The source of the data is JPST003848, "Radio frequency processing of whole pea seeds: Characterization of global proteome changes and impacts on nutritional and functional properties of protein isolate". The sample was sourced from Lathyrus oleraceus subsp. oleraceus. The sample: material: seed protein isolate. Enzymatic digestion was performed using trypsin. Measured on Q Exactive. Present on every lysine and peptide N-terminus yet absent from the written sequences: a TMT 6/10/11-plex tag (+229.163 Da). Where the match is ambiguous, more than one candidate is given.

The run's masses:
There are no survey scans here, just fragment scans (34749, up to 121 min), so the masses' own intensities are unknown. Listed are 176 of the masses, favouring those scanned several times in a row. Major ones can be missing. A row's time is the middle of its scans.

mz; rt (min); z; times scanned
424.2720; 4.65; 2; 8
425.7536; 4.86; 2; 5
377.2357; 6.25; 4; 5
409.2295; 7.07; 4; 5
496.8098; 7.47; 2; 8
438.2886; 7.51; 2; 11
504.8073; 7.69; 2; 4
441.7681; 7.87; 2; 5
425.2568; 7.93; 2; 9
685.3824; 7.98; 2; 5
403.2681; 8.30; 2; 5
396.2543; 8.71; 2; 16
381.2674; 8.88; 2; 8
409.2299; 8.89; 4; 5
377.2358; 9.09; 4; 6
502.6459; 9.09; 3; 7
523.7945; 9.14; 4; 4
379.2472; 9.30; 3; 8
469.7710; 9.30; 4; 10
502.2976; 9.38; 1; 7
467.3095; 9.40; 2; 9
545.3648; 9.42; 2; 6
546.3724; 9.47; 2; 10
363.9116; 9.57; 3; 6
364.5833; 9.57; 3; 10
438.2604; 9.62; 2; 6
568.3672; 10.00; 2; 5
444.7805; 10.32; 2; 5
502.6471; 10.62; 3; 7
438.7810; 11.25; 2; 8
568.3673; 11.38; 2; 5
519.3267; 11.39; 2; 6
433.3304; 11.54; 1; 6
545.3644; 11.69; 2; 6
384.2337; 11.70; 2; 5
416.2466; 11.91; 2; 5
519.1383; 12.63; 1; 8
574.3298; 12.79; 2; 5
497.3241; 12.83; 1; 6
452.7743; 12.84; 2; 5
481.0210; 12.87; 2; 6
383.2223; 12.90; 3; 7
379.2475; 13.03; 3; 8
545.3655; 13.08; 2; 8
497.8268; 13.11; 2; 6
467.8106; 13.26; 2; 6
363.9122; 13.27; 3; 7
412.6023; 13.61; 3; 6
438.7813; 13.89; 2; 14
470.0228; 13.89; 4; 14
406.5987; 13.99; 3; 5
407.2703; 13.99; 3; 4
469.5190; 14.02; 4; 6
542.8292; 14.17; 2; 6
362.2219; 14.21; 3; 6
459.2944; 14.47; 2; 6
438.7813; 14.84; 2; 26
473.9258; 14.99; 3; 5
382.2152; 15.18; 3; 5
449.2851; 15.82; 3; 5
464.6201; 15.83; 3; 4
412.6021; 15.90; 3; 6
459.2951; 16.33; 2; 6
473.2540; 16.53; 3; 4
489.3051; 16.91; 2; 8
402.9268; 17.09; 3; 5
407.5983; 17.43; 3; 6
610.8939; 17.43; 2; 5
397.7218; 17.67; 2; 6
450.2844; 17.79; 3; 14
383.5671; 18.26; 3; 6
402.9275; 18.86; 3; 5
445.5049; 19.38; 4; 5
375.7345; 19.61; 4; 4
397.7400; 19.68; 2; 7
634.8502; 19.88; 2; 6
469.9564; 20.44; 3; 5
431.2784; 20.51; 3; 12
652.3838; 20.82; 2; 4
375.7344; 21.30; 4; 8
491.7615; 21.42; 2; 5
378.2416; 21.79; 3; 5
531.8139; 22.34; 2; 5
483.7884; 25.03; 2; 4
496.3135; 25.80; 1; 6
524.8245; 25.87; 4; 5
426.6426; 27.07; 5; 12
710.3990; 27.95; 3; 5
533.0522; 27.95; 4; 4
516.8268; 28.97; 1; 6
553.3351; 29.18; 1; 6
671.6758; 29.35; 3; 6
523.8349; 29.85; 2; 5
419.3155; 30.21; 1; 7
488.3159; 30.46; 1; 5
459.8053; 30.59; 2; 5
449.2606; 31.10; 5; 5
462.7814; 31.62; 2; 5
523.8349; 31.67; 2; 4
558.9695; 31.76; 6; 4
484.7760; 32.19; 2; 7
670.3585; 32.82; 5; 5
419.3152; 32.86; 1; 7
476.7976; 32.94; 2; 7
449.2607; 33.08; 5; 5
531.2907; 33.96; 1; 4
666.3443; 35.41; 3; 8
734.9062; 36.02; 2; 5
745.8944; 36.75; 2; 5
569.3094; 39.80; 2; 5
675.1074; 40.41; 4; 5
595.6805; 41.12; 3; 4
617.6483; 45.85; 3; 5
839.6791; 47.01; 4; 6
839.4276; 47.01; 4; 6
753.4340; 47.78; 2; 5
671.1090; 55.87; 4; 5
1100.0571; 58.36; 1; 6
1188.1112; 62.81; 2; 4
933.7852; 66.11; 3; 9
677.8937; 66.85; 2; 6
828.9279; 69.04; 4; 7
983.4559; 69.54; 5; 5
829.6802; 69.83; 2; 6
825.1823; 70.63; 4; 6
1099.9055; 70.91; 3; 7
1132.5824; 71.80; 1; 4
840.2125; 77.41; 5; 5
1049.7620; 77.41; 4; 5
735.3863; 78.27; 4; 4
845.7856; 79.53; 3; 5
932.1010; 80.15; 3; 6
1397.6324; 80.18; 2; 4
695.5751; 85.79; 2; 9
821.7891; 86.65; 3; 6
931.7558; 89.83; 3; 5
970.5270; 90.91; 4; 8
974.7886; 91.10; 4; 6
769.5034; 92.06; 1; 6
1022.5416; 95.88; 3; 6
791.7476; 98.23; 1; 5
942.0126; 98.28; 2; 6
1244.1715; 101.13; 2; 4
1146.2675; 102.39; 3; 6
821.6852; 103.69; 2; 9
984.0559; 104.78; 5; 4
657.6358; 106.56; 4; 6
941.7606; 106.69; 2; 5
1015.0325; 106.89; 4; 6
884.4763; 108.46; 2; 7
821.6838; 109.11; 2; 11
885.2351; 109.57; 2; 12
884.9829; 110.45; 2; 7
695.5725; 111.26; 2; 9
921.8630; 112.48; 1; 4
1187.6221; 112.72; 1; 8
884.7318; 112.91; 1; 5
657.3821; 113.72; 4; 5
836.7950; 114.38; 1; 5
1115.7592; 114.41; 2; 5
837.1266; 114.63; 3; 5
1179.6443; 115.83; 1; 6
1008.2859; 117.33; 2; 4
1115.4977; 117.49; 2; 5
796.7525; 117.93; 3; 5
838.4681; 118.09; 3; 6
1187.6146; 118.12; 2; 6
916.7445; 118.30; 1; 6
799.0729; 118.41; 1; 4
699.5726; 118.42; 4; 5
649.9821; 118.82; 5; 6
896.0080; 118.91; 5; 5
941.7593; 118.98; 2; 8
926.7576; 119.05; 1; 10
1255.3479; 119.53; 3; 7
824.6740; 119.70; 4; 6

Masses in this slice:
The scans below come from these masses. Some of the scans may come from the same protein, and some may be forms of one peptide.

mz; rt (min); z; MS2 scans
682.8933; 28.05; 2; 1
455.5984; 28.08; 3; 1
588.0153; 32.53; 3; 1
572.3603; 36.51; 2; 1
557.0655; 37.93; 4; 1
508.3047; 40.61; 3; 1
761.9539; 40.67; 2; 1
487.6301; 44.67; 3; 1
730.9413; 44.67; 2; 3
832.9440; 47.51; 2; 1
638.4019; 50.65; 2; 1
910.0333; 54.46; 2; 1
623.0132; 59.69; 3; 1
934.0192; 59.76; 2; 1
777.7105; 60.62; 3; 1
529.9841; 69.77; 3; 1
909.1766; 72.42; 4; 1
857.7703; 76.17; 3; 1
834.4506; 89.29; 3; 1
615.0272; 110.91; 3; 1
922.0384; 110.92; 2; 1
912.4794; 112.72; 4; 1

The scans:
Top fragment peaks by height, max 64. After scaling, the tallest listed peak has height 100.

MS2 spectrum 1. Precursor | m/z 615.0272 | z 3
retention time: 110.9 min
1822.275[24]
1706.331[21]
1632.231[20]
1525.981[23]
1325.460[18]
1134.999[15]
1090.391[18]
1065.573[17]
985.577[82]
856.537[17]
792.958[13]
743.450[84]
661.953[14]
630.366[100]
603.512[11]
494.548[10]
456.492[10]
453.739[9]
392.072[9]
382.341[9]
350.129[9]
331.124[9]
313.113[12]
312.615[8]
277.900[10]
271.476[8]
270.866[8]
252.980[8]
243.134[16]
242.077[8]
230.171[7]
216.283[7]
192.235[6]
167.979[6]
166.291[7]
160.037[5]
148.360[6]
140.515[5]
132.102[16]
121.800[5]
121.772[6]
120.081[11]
Matched peaks: 630.366 b4, 743.450 b5, 985.577 b7, 856.537 b6, 132.102 y1, 243.134 int. EI, 331.124 int. AGSD, 230.171 cleaved tag
Putative IDs: {"ITGEILEIVAGSDALI": "90%"}
From: F-ATPase gamma subunit (KIW84_014895, A0A9D5BP16)

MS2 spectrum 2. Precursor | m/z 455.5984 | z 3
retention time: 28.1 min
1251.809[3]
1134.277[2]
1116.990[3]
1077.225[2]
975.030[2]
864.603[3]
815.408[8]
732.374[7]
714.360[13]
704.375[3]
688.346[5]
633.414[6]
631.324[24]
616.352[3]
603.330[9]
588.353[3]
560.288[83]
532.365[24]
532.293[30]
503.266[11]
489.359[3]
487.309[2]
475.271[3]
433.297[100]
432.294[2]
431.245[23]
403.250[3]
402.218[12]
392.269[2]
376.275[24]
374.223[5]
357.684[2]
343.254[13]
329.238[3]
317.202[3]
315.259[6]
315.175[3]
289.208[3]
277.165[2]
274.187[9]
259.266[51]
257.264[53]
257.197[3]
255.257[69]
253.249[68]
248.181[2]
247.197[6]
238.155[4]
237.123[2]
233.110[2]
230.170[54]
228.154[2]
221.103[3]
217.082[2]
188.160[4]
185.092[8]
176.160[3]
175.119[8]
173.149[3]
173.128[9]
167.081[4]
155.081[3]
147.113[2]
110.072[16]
Matched peaks: 433.297 y2, 560.288 b4, 230.170 cleaved tag, 532.293 a4, 631.324 b5, 532.365 y3, 376.275 y1, 431.245 b3, 714.360 b6-H2O, 603.330 a5, 815.408 b7-H2O, 732.374 b6, 633.414 y4, 374.223 b2, 403.250 y6++, 317.202 b1, 289.208 a1, 704.375 a6
Putative IDs: {"SGGEATTVGK": "99%"}
From: Co-chaperone protein p23 (KIW84_030986, A0A9D4XR91)

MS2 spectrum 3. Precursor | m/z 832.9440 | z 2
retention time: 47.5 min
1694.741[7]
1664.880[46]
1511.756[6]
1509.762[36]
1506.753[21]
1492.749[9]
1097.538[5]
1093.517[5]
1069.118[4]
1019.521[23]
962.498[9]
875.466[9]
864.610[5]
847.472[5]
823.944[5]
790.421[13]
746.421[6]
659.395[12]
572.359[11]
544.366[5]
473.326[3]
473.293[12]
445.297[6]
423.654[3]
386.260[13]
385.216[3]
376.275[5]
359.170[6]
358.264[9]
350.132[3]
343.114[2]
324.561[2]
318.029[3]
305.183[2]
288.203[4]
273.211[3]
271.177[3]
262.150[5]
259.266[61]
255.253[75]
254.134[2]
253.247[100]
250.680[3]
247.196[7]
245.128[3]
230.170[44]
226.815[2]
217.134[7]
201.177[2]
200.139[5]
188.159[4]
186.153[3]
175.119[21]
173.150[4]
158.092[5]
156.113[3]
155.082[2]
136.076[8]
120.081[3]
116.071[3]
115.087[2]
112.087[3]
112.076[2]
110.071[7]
Matched peaks: 1664.880 parent, 230.170 cleaved tag, 1019.521 b8, 175.119 y1, 790.421 y7, 386.260 b1, 473.293 b2, 659.395 b4, 572.359 b3, 875.466 b6, 962.498 b7, 746.421 b5, 445.297 a2, 847.472 a6, 544.366 a3, 158.092 y1-NH3, 1093.517 y10, 823.944 parent-H2O++, 288.203 y2, 271.177 y2-NH3, 112.087 immonium R-NH3, 385.216 y3-NH3, 120.081 immonium F
Putative IDs: {"RSVSSESGPFNLR": "90%"}
From: Vicilin, 14 kDa component (P02856)

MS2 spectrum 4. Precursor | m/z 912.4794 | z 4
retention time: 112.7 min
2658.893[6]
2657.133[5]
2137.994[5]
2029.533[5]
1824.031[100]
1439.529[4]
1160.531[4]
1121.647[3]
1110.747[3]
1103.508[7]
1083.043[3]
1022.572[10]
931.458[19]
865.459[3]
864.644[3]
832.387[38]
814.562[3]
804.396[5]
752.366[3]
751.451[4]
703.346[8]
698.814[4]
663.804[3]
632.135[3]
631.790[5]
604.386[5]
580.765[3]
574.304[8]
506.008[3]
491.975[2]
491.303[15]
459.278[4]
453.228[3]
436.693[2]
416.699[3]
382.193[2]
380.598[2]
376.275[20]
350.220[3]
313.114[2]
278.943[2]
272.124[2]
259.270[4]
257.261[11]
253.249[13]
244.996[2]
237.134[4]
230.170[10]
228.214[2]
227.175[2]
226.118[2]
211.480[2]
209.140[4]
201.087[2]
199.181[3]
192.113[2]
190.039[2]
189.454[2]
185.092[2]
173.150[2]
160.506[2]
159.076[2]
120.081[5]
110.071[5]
Matched peaks: 832.387 b5, 376.275 y1, 931.458 b6, 491.303 y2, 230.170 cleaved tag, 1022.572 y7, 703.346 b4, 574.304 b3, 1103.508 b8, 110.071 immonium H, 120.081 immonium F, 804.396 a5, 604.386 y3, 751.451 y4, 459.278 b2, 1160.531 b9, 1121.647 y8, 350.220 int. LHV, 382.193 int. MLH, 272.124 int. VGD
Putative IDs: {"TQDEEVGDGTTSVIILAGEMLHVAEAFIDK": "90%"}
From: T-complex protein 1 subunit gamma (KIW84_013250, A0A9D5BJK4)

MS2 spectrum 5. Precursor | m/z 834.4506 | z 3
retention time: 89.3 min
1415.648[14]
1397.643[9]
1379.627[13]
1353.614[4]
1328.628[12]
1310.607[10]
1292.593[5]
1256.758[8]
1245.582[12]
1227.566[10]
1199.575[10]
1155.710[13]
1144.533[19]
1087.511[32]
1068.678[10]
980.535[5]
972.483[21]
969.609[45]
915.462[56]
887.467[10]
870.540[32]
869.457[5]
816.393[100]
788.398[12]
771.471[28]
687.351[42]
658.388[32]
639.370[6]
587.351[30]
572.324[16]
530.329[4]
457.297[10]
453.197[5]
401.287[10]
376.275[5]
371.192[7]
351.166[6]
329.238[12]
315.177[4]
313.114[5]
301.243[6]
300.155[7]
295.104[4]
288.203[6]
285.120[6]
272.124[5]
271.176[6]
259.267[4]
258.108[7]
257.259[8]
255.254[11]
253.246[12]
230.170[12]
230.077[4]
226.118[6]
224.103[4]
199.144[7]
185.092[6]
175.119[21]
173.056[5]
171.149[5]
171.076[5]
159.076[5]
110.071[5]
Matched peaks: 816.393 b5, 915.462 b6, 969.609 y9, 687.351 b4, 1087.511 b8, 658.388 y6, 870.540 y8, 587.351 y5, 771.471 y7, 175.119 y1, 972.483 b7, 1144.533 b9, 572.324 b3, 1415.648 b12-H2O, 1155.710 y11, 230.170 cleaved tag, 329.238 b1, 788.398 a5, 1328.628 b11-H2O, 1245.582 b10, 1227.566 b10-H2O, 1068.678 y10, 457.297 b2, 401.287 y3, 887.467 a6, 1256.758 y12, 258.108 int. AGE, 300.155 int. GEL, 371.192 int. LAGE, 199.144 int. VV, 271.176 y2-NH3, 288.203 y2, 301.243 a1, 173.056 int. GD, 272.124 int. VGD, 171.149 int. VV-CO, 159.076 int. GT, 230.077 int. GDG, 530.329 y4
Putative IDs: {"VQDDEVGDGTTSVVVLAGELLR": "99%"}
From: CCT-beta (KIW84_034237, A0A9D4XY30)

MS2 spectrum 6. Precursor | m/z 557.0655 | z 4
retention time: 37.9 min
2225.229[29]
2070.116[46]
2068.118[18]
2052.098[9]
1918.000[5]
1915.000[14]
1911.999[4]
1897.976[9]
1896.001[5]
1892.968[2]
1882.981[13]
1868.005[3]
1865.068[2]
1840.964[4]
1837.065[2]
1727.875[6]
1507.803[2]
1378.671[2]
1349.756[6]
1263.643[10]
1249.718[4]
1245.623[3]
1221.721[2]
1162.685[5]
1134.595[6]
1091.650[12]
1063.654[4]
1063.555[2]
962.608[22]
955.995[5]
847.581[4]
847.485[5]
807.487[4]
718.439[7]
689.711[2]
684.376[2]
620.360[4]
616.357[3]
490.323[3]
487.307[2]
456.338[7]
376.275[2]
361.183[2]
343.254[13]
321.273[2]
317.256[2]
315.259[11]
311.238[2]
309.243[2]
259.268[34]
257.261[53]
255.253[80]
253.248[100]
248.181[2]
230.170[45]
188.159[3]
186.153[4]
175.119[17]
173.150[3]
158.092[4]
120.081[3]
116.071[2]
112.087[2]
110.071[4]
Matched peaks: 230.170 cleaved tag, 2225.229 parent, 962.608 b4, 175.119 y1, 343.254 b1, 1882.981 y12, 1091.650 b5, 315.259 a1, 1263.643 y9, 718.439 y4, 1134.595 y8, 1162.685 b6, 847.485 y5, 620.360 int. FKD, 1063.654 a5, 1249.718 b7, 158.092 y1-NH3, 847.581 b3, 490.323 b2, 120.081 immonium F, 1245.623 y9-H2O, 616.357 b7-H2O++, 1837.065 a10, 684.376 b12+++, 1507.803 b9, 1063.555 y7, 1221.721 a7, 1865.068 b10, 112.087 immonium R-NH3, 361.183 y3, 1378.671 y10
Putative IDs: {"IFKDEASEEKGER": "99%"}
From: CCT-beta (KIW84_034237, A0A9D4XY30)

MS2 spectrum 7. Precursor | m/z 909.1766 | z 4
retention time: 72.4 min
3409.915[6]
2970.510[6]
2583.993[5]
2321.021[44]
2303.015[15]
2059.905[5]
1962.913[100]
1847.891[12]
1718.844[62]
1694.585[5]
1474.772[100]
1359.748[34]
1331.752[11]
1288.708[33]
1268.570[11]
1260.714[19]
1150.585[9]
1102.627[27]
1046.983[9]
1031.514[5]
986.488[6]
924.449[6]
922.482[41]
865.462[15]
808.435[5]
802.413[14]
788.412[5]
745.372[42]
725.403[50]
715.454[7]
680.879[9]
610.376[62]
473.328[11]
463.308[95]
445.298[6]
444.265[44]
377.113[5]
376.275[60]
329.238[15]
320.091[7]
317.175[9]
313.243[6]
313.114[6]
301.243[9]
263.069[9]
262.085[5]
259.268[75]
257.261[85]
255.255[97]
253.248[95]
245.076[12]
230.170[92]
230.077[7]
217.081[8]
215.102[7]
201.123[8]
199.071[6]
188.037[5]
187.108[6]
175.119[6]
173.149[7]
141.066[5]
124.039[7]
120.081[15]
Matched peaks: 1474.772 b8, 1962.913 b12, 463.308 y2, 230.170 cleaved tag, 1718.844 b10, 610.376 y3, 376.275 y1, 725.403 y4, 444.265 b2, 2321.021 b16, 745.372 b4, 922.482 y7-CH4SO, 1359.748 b7, 1288.708 b6, 1102.627 b5, 1260.714 a6, 120.081 immonium F, 865.462 y6-CH4SO, 329.238 b1, 2303.015 b16-H2O, 802.413 b9++, 1847.891 b11, 245.076 int. DE, 1331.752 a7, 301.243 a1, 263.069 int. M(+15.99)D, 217.081 int. DE-CO, 215.102 int. DV, 230.077 int. GGD, 320.091 int. GM(+15.99)D, 924.449 b11++, 445.298 y2-H2O, 986.488 y7, 187.108 int. DV-CO, 808.435 y5-CH4SO, 377.113 int. GGM(+15.99)D, 262.085 int. GGM(+15.99)
Putative IDs: {"VDWDKWADEDEDEGGDVDLGGM(+15.99)DFSK": "99%"}
From: Co-chaperone protein p23 (KIW84_030986, A0A9D4XR91)

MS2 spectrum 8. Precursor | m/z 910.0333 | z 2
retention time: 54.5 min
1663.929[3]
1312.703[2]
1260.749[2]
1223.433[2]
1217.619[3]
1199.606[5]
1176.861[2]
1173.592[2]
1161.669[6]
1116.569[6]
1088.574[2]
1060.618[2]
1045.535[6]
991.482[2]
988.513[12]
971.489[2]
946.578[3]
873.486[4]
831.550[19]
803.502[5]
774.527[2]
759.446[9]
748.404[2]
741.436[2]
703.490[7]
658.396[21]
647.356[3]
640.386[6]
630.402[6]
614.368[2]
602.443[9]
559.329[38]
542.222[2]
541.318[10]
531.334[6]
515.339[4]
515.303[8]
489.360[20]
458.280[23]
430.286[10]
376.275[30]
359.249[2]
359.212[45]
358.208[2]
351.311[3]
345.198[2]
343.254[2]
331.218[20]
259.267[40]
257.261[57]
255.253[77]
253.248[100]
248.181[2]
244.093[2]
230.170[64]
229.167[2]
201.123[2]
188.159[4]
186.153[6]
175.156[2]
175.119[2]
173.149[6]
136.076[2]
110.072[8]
Matched peaks: 230.170 cleaved tag, 359.212 b1, 559.329 b3, 376.275 y1, 458.280 b2, 658.396 b4, 331.218 a1, 489.360 y2, 831.550 y6, 988.513 b7, 430.286 a2, 541.318 b3-H2O, 602.443 y3, 759.446 b5, 703.490 y4, 1161.669 y9, 630.402 a4, 531.334 a3, 1116.569 b9, 640.386 b4-H2O, 1045.535 b8, 1199.606 b10-H2O, 873.486 b6, 1217.619 b10, 946.578 y7, 1088.574 a9, 1060.618 y8, 774.527 y5, 359.249 y1-NH3, 201.123 int. VT, 1312.703 b11-H2O, 741.436 b5-H2O, 244.093 int. DGA, 971.489 b7-NH3
Putative IDs: {"EVTVTNDGATILK": "99%"}
From: CCT-beta (KIW84_034237, A0A9D4XY30)

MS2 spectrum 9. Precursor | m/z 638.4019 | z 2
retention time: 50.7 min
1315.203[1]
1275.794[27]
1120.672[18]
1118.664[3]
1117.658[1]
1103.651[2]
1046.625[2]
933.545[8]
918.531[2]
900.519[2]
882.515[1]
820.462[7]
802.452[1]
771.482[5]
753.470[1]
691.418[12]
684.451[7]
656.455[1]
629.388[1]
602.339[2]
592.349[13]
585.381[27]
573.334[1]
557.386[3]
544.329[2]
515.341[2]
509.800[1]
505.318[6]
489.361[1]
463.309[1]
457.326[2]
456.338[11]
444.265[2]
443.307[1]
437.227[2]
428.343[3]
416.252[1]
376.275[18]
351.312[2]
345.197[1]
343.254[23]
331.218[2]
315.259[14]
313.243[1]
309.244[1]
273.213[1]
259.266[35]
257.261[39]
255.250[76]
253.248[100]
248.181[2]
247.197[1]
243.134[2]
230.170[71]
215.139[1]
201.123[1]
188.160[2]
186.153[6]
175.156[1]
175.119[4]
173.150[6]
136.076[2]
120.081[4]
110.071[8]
Matched peaks: 230.170 cleaved tag, 1275.794 parent, 585.381 b3, 343.254 b1, 376.275 y1, 315.259 a1, 592.349 y3, 691.418 y4, 456.338 b2, 933.545 y6, 684.451 b4, 820.462 y5, 505.318 y2, 771.482 b5, 557.386 a3, 428.343 a2, 900.519 b6, 802.452 y5-H2O, 882.515 b6-H2O, 656.455 a4, 753.470 b5-H2O, 629.388 parent-H2O++
Putative IDs: {"LLEVSEK": "45%", "LIEVSEK": "45%"}
From: Eukaryotic translation initiation factor 3 subunit C (KIW84_015904, A0A9D5BS69)

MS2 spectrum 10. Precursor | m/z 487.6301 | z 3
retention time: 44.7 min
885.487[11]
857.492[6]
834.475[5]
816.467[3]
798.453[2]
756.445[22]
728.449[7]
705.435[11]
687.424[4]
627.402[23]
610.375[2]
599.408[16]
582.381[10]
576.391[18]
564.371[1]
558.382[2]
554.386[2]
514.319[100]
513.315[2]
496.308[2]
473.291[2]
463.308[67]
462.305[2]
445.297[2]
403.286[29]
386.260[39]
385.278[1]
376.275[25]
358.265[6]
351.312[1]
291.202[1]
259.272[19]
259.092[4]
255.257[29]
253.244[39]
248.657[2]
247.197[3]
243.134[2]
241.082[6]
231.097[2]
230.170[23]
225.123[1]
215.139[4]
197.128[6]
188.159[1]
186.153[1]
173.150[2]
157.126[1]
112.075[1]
Matched peaks: 463.308 y2, 376.275 y1, 230.170 cleaved tag, 576.391 y3, 705.435 y4, 358.265 y1-H2O, 834.475 y5, 687.424 y4-H2O, 816.467 y5-H2O, 445.297 y2-H2O, 558.382 y3-H2O
Putative IDs: {"RQLEELSK": "90%"}
From: Vicilin, 14 kDa component (P02856)

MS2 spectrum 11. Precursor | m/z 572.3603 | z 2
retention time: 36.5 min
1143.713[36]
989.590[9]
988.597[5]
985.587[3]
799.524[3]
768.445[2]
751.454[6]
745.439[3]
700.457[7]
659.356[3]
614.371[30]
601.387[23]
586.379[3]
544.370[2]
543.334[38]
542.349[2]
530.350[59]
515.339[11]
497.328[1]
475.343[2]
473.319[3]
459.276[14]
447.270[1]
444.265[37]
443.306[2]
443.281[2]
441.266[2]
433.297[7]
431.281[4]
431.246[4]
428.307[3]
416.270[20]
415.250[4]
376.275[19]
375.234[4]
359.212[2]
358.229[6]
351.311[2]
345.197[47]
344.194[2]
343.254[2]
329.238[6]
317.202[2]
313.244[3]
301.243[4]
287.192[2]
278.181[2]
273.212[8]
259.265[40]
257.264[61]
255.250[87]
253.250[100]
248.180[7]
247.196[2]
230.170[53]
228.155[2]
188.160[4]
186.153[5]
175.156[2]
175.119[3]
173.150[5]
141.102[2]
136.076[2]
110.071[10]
Matched peaks: 530.350 y3, 230.170 cleaved tag, 345.197 b1, 543.334 b3, 444.265 b2, 1143.713 parent, 614.371 b4, 601.387 y4, 416.270 a2, 376.275 y1, 515.339 a3, 700.457 y5, 433.297 y2, 799.524 y6, 586.379 a4, 317.202 a1, 768.445 b6
Putative IDs: {"DVVAPGK": "99%"}
From: T-complex protein 1 subunit gamma (KIW84_013250, A0A9D5BJK4)

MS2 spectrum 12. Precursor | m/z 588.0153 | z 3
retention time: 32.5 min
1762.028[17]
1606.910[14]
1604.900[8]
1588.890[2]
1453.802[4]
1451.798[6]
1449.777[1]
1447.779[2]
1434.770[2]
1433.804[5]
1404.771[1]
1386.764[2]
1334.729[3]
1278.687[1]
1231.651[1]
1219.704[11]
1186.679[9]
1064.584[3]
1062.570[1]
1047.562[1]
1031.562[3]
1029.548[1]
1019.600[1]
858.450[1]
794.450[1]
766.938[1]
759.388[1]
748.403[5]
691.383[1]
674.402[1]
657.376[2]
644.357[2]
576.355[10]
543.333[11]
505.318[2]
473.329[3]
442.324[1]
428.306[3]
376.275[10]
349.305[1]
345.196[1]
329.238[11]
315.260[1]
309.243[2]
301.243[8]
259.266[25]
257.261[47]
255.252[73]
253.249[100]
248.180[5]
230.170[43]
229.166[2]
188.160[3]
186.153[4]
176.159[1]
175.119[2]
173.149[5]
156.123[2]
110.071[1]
Matched peaks: 230.170 cleaved tag, 1762.028 parent, 329.238 b1, 543.333 b3, 1219.704 y7, 576.355 y3, 376.275 y1, 1186.679 b7, 301.243 a1, 748.403 y5, 1433.804 y9, 1334.729 y8, 428.306 b2, 657.376 b4, 505.318 y2, 1386.764 b9, 691.383 y4
Putative IDs: {"VVDNKGDAEK": "99%"}
From: CCT-beta (KIW84_034237, A0A9D4XY30)

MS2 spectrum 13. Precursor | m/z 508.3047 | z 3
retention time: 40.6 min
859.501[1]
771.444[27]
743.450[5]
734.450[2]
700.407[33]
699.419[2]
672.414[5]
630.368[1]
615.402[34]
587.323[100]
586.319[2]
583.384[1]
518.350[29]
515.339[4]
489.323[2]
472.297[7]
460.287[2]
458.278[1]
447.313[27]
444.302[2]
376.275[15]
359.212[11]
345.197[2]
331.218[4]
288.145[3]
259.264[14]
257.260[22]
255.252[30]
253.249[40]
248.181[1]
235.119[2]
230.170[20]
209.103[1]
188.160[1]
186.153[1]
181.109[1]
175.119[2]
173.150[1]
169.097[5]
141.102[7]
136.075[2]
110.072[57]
Matched peaks: 587.323 b3, 110.072 immonium H, 615.402 y4, 700.407 b4, 518.350 y3, 447.313 y2, 771.444 b5, 230.170 cleaved tag, 376.275 y1, 359.212 b1, 472.297 b2, 141.102 int. PA-CO, 672.414 a4, 169.097 int. PA, 743.450 a5, 331.218 a1, 444.302 a2, 235.119 int. HP, 460.287 y7-NH3++, 181.109 int. AH-CO, 209.103 int. AH
Putative IDs: {"ELDIAHPAAK": "99%"}
From: T-complex protein 1 subunit gamma (KIW84_013250, A0A9D5BJK4)

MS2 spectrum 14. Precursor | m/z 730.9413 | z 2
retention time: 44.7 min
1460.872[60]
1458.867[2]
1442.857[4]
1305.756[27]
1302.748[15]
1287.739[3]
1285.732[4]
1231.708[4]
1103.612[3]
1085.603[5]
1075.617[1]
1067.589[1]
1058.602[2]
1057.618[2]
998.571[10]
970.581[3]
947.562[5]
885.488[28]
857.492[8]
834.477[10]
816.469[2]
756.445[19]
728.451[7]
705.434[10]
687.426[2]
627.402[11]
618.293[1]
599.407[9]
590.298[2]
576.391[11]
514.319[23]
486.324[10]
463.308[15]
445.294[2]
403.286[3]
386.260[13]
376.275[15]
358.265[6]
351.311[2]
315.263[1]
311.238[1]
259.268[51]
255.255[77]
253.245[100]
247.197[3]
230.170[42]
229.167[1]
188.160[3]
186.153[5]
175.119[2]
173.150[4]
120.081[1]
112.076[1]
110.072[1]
The same neutral mass as scan 10, at another charge and at about the same time. Recurring here: that scan's y1, y2, y3, y4 and y5.
Matched peaks: 1460.872 parent, 230.170 cleaved tag, 885.488 b5, 756.445 b4, 463.308 y2, 376.275 y1, 627.402 b3, 576.391 y3, 834.477 y5, 998.571 b6, 705.434 y4, 358.265 y1-H2O, 1085.603 b7, 947.562 y6, 970.581 a6, 1057.618 y7-H2O, 1058.602 y7-NH3, 687.426 y4-H2O, 816.469 y5-H2O, 445.294 y2-H2O, 1075.617 y7, 1067.589 b7-H2O
Putative IDs: {"RQLEELSK": "90%"}
From: Vicilin, 14 kDa component (P02856)

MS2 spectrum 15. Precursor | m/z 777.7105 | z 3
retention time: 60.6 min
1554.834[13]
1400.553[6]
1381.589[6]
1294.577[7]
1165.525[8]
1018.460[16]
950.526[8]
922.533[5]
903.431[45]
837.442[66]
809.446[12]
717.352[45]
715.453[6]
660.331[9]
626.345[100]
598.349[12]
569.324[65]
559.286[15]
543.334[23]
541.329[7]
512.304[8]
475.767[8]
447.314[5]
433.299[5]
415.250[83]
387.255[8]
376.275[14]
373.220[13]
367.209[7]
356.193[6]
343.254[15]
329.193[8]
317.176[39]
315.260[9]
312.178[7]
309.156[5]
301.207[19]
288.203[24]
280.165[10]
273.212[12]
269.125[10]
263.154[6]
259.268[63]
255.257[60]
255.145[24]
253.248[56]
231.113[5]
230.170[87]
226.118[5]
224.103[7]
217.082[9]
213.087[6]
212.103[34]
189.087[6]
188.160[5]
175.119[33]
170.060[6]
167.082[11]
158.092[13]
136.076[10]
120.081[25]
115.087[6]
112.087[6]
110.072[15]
Matched peaks: 626.345 b5, 230.170 cleaved tag, 415.250 b2, 837.442 b7, 569.324 b4, 903.431 y8, 717.352 y7, 212.103 int. NP, 175.119 y1, 120.081 immonium F, 255.145 y2-NH3, 301.207 b1, 1018.460 y9, 559.286 y5, 158.092 y1-NH3, 373.220 y3, 598.349 a5, 273.212 a1, 809.446 a7, 269.125 int. NPG, 217.082 int. SE, 660.331 y6, 387.255 a2, 512.304 b3, 950.526 b8, 1165.525 y10, 541.329 a4, 1294.577 y11, 189.087 int. SE-CO, 112.087 immonium R-NH3, 1381.589 y12, 356.193 y3-NH3, 922.533 a8, 309.156 int. PGGP
Putative IDs: {"ANPGGPNISEFDWGTGETPR": "99%"}
From: MBD domain-containing protein (KIW84_041313, A0A9D4X7X2)

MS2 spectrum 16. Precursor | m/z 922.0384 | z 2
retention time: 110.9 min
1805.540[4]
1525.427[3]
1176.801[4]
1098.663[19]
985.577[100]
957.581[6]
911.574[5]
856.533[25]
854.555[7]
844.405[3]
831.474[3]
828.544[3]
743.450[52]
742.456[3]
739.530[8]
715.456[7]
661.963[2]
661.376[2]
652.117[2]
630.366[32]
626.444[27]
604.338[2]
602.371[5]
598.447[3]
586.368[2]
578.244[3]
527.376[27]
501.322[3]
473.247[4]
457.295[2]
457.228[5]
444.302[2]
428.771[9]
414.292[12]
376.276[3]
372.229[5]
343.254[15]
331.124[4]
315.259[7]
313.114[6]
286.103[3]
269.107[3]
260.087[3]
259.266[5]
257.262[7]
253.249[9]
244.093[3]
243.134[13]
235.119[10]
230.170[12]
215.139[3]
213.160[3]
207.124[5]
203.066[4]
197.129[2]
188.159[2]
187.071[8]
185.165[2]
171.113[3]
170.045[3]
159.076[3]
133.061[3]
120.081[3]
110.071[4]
Same neutral mass as scan 1, at another charge and at about the same time. Shared peaks include that scan's b4, b5, b6 and b7.
Matched peaks: 985.577 b7, 743.450 b5, 630.366 b4, 856.533 b6, 1098.663 b8, 343.254 b1, 243.134 int. EI, 230.170 cleaved tag, 187.071 int. GE, 315.259 a1, 715.456 a5, 957.581 a7, 602.371 a4, 331.124 int. AGSD, 203.066 int. SD, 171.113 int. VA, 215.139 int. EI-CO, 260.087 int. GSD, 213.160 int. IV, 828.544 a6, 159.076 int. TG, 501.322 b3, 185.165 int. IV-CO, 444.302 b2
Putative IDs: {"ITGEILEIVAGSDALI": "99%"}
From: F-ATPase gamma subunit (KIW84_014895, A0A9D5BP16)

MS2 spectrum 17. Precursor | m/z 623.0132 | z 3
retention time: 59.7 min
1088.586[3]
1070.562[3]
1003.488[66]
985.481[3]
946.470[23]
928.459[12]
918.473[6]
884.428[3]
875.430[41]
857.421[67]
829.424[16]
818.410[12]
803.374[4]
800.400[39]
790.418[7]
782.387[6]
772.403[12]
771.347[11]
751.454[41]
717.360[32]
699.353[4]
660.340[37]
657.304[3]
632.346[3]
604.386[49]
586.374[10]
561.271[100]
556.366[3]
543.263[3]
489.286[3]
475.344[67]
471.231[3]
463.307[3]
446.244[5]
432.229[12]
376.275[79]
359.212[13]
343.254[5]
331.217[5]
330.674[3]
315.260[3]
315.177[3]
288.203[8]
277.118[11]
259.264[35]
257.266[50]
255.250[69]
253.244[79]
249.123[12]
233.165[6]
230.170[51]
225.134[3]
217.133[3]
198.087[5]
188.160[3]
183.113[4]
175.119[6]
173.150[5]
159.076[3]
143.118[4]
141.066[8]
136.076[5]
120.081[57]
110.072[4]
Matched peaks: 561.271 b3, 376.275 y1, 475.344 y2, 857.421 b7-H2O, 1003.488 b9, 120.081 immonium F, 230.170 cleaved tag, 604.386 y3, 751.454 y4, 875.430 b7, 800.400 b6-H2O, 660.340 b4, 717.360 b5, 946.470 b8, 359.212 b1, 818.410 b6, 249.123 int. FE-CO, 928.459 b8-H2O, 277.118 int. FE, 586.374 y3-H2O, 141.066 int. GT-H2O, 790.418 a6, 918.473 a8, 331.217 a1, 446.244 b2, 699.353 b5-H2O, 985.481 b9-H2O, 159.076 int. GT, 543.263 b3-H2O, 632.346 a4
Putative IDs: {"ESDVGTGAGLFEVK": "99%"}
From: T-complex protein 1 subunit gamma (KIW84_013250, A0A9D5BJK4)

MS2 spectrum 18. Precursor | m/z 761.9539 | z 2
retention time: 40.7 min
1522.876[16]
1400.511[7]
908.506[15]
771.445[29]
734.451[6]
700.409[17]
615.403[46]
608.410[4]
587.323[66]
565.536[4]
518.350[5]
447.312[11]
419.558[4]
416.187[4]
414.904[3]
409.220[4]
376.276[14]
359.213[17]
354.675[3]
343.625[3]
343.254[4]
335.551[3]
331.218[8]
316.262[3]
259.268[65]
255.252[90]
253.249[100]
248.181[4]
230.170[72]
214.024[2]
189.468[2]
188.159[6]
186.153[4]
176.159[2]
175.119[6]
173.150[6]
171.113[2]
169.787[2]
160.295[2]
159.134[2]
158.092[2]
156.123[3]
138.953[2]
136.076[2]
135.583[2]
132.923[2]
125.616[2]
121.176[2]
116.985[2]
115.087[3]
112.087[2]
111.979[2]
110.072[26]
The same neutral mass as scan 13, at another charge and at about the same time. Recurring here: that scan's b1, b3, b4, b5, y1, y2, y3 and y4.
Matched peaks: 230.170 cleaved tag, 587.323 b3, 615.403 y4, 771.445 b5, 110.072 immonium H, 359.213 b1, 700.409 b4, 908.506 b6, 376.276 y1, 447.312 y2, 331.218 a1, 518.350 y3
Putative IDs: {"ELDIAHPAAK": "99%"}
From: T-complex protein 1 subunit gamma (KIW84_013250, A0A9D5BJK4)

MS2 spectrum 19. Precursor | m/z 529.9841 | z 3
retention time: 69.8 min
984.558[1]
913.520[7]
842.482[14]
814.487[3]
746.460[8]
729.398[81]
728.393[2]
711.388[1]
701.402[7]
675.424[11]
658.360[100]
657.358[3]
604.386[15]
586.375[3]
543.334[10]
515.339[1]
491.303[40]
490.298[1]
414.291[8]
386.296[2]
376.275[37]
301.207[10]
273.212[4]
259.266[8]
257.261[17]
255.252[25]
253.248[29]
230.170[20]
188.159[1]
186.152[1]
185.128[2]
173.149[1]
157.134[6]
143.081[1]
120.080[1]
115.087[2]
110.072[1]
Matched peaks: 658.360 b4, 729.398 b5, 491.303 y2, 376.275 y1, 230.170 cleaved tag, 604.386 y3, 842.482 b6, 675.424 y4, 301.207 b1, 543.334 b3, 414.291 b2, 746.460 y5, 701.402 a5, 913.520 b7, 157.134 int. AI-CO, 273.212 a1, 586.375 y3-H2O, 814.487 a6, 185.128 int. AI, 386.296 a2, 115.087 int. AA-CO, 515.339 a3, 143.081 int. AA, 711.388 b5-H2O, 984.558 b8
Putative IDs: {"ALEDAIAAIDK": "99%"}
From: T-complex protein 1 subunit gamma (KIW84_013250, A0A9D5BJK4)

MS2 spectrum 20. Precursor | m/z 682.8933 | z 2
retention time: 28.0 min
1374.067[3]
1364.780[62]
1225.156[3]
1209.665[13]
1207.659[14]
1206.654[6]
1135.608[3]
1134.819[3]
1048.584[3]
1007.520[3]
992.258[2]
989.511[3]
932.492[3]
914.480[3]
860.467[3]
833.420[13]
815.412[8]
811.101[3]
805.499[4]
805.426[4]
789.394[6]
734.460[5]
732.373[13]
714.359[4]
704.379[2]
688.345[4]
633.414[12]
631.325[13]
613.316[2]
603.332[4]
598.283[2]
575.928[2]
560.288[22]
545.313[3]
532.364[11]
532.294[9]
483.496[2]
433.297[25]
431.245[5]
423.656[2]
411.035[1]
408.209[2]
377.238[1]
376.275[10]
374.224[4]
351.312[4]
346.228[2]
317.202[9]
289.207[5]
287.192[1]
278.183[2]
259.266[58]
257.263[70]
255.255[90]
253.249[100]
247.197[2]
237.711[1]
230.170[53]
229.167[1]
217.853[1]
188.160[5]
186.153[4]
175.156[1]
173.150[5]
Same neutral mass as scan 2, in a different charge state and at about the same time. Recurring here: that scan's b3, b4, b5, b6, y1, y2, y3 and y4.
Matched peaks: 1364.780 parent, 230.170 cleaved tag, 433.297 y2, 560.288 b4, 732.373 b6, 833.420 b7, 631.325 b5, 633.414 y4, 532.364 y3, 376.275 y1, 532.294 a4, 317.202 b1, 815.412 b7-H2O, 431.245 b3, 734.460 y5, 289.207 a1, 603.332 a5, 805.499 y6, 374.224 b2, 805.426 a7, 714.359 b6-H2O, 1048.584 y9, 989.511 b9, 914.480 b8-H2O, 932.492 b8, 613.316 b5-H2O, 704.379 a6, 346.228 a2
Putative IDs: {"SGGEATTVGK": "99%"}
From: Co-chaperone protein p23 (KIW84_030986, A0A9D4XR91)

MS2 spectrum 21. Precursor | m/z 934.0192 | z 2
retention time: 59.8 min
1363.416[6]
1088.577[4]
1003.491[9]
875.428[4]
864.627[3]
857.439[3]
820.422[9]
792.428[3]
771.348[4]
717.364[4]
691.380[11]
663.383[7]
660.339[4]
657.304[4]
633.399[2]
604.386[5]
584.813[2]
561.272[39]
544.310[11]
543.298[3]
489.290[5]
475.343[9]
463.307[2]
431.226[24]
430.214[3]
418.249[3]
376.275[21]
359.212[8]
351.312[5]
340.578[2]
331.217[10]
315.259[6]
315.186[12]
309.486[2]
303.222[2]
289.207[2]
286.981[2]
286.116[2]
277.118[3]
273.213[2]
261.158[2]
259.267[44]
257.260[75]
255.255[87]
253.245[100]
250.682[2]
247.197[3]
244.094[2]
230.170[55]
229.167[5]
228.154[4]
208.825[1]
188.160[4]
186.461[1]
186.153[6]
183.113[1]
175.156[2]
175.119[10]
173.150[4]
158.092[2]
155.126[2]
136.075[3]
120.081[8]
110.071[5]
Same neutral mass as scan 17, in a different charge state and at about the same time. The peaks in common include scan 17's b3, b4, b5, b7, b9, y1, y2 and y3.
Matched peaks: 230.170 cleaved tag, 561.272 b3, 376.275 y1, 331.217 a1, 475.343 y2, 1003.491 b9, 359.212 b1, 120.081 immonium F, 604.386 y3, 875.428 b7, 717.364 b5, 660.339 b4, 418.249 a2
Putative IDs: {"ESDVGTGAGLFEVK": "99%"}
From: T-complex protein 1 subunit gamma (KIW84_013250, A0A9D5BJK4)

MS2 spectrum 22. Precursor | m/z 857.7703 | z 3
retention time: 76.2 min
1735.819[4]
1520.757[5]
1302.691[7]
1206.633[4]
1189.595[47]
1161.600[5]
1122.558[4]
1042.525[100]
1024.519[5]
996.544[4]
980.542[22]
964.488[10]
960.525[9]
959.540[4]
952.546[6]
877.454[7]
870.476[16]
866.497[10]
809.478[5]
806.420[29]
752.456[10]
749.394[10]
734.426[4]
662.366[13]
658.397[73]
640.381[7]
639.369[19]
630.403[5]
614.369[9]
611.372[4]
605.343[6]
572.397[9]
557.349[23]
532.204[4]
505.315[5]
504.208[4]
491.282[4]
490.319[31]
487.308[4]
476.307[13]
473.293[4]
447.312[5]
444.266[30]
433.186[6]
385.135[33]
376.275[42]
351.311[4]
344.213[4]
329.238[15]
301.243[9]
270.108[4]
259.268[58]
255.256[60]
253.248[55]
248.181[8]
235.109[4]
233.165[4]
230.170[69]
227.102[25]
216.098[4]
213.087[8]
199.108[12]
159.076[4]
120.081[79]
Matched peaks: 1042.525 b8, 120.081 immonium F, 658.397 b4, 230.170 cleaved tag, 1189.595 b9, 376.275 y1, 385.135 int. PDGD, 490.319 y2, 444.266 b2, 806.420 y6, 557.349 b3, 870.476 b6, 329.238 b1, 662.366 y4, 199.108 int. TP, 964.488 y8, 749.394 y5, 301.243 a1, 213.087 int. PD, 877.454 y7, 640.381 b4-H2O, 605.343 y3, 1161.600 a9, 630.403 a4, 1024.519 b8-H2O, 532.204 int. PDGDF, 235.109 int. FS, 1122.558 y10, 216.098 int. SAG, 159.076 int. SA, 270.108 int. PDG, 473.293 y2-NH3
Putative IDs: {"VDLTPDGDFIFSASAGSGDNK": "99%"}
From: Co-chaperone protein p23 (KIW84_030986, A0A9D4XR91)

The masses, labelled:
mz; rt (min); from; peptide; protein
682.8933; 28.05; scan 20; SGGEATTVGK; Co-chaperone protein p23 (A0A9D4XR91)
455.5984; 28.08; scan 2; SGGEATTVGK; Co-chaperone protein p23 (A0A9D4XR91)
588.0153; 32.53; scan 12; VVDNKGDAEK; CCT-beta (A0A9D4XY30)
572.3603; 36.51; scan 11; DVVAPGK; T-complex protein 1 subunit gamma (A0A9D5BJK4)
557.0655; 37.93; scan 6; IFKDEASEEKGER; CCT-beta (A0A9D4XY30)
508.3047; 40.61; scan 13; ELDIAHPAAK; T-complex protein 1 subunit gamma (A0A9D5BJK4)
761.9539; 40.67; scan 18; ELDIAHPAAK; T-complex protein 1 subunit gamma (A0A9D5BJK4)
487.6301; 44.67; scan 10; RQLEELSK; Vicilin, 14 kDa component (P02856)
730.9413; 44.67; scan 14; RQLEELSK; Vicilin, 14 kDa component (P02856)
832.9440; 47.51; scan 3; RSVSSESGPFNLR; Vicilin, 14 kDa component (P02856)
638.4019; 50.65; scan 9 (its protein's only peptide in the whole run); LLEVSEK (I or L uncertain); Eukaryotic translation initiation factor 3 subunit C (A0A9D5BS69) (rests on one peptide)
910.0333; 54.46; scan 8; EVTVTNDGATILK; CCT-beta (A0A9D4XY30)
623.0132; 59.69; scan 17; ESDVGTGAGLFEVK; T-complex protein 1 subunit gamma (A0A9D5BJK4)
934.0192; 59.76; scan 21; ESDVGTGAGLFEVK; T-complex protein 1 subunit gamma (A0A9D5BJK4)
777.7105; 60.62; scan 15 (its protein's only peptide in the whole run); ANPGGPNISEFDWGTGETPR; MBD domain-containing protein (A0A9D4X7X2) (rests on one peptide)
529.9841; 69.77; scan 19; ALEDAIAAIDK; T-complex protein 1 subunit gamma (A0A9D5BJK4)
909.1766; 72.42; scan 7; VDWDKWADEDEDEGGDVDLGGM(+15.99)DFSK; Co-chaperone protein p23 (A0A9D4XR91)
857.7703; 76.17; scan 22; VDLTPDGDFIFSASAGSGDNK; Co-chaperone protein p23 (A0A9D4XR91)
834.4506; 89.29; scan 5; VQDDEVGDGTTSVVVLAGELLR; CCT-beta (A0A9D4XY30)
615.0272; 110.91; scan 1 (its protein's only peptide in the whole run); ITGEILEIVAGSDALI; F-ATPase gamma subunit (A0A9D5BP16) (rests on one peptide)
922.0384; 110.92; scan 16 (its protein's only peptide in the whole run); ITGEILEIVAGSDALI; F-ATPase gamma subunit (A0A9D5BP16) (rests on one peptide)
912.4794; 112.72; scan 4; TQDEEVGDGTTSVIILAGEMLHVAEAFIDK; T-complex protein 1 subunit gamma (A0A9D5BJK4)

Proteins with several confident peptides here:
- Scans 2, 7, 20 and 22: 3 peptides of Co-chaperone protein p23 (KIW84_030986, A0A9D4XR91). These scans cover residues 41-61, 113-138 and 237-246 of its 252 residues.
- Scans 3, 10 and 14: 2 peptides of Vicilin, 14 kDa component (P02856). These scans cover residues 18-25 and 33-45 of its 124 residues.
- Scans 4, 11, 13, 17, 18, 19 and 21: 5 peptides of T-complex protein 1 subunit gamma (KIW84_013250, A0A9D5BJK4). These scans cover residues 149-158, 166-195, 209-219, 304-310 and 422-435 of its 637 residues.
- Scans 5, 6, 8 and 12: 4 peptides of CCT-beta (KIW84_034237, A0A9D4XY30). These scans cover residues 6-18, 55-67, 85-106 and 140-149 of its 527 residues.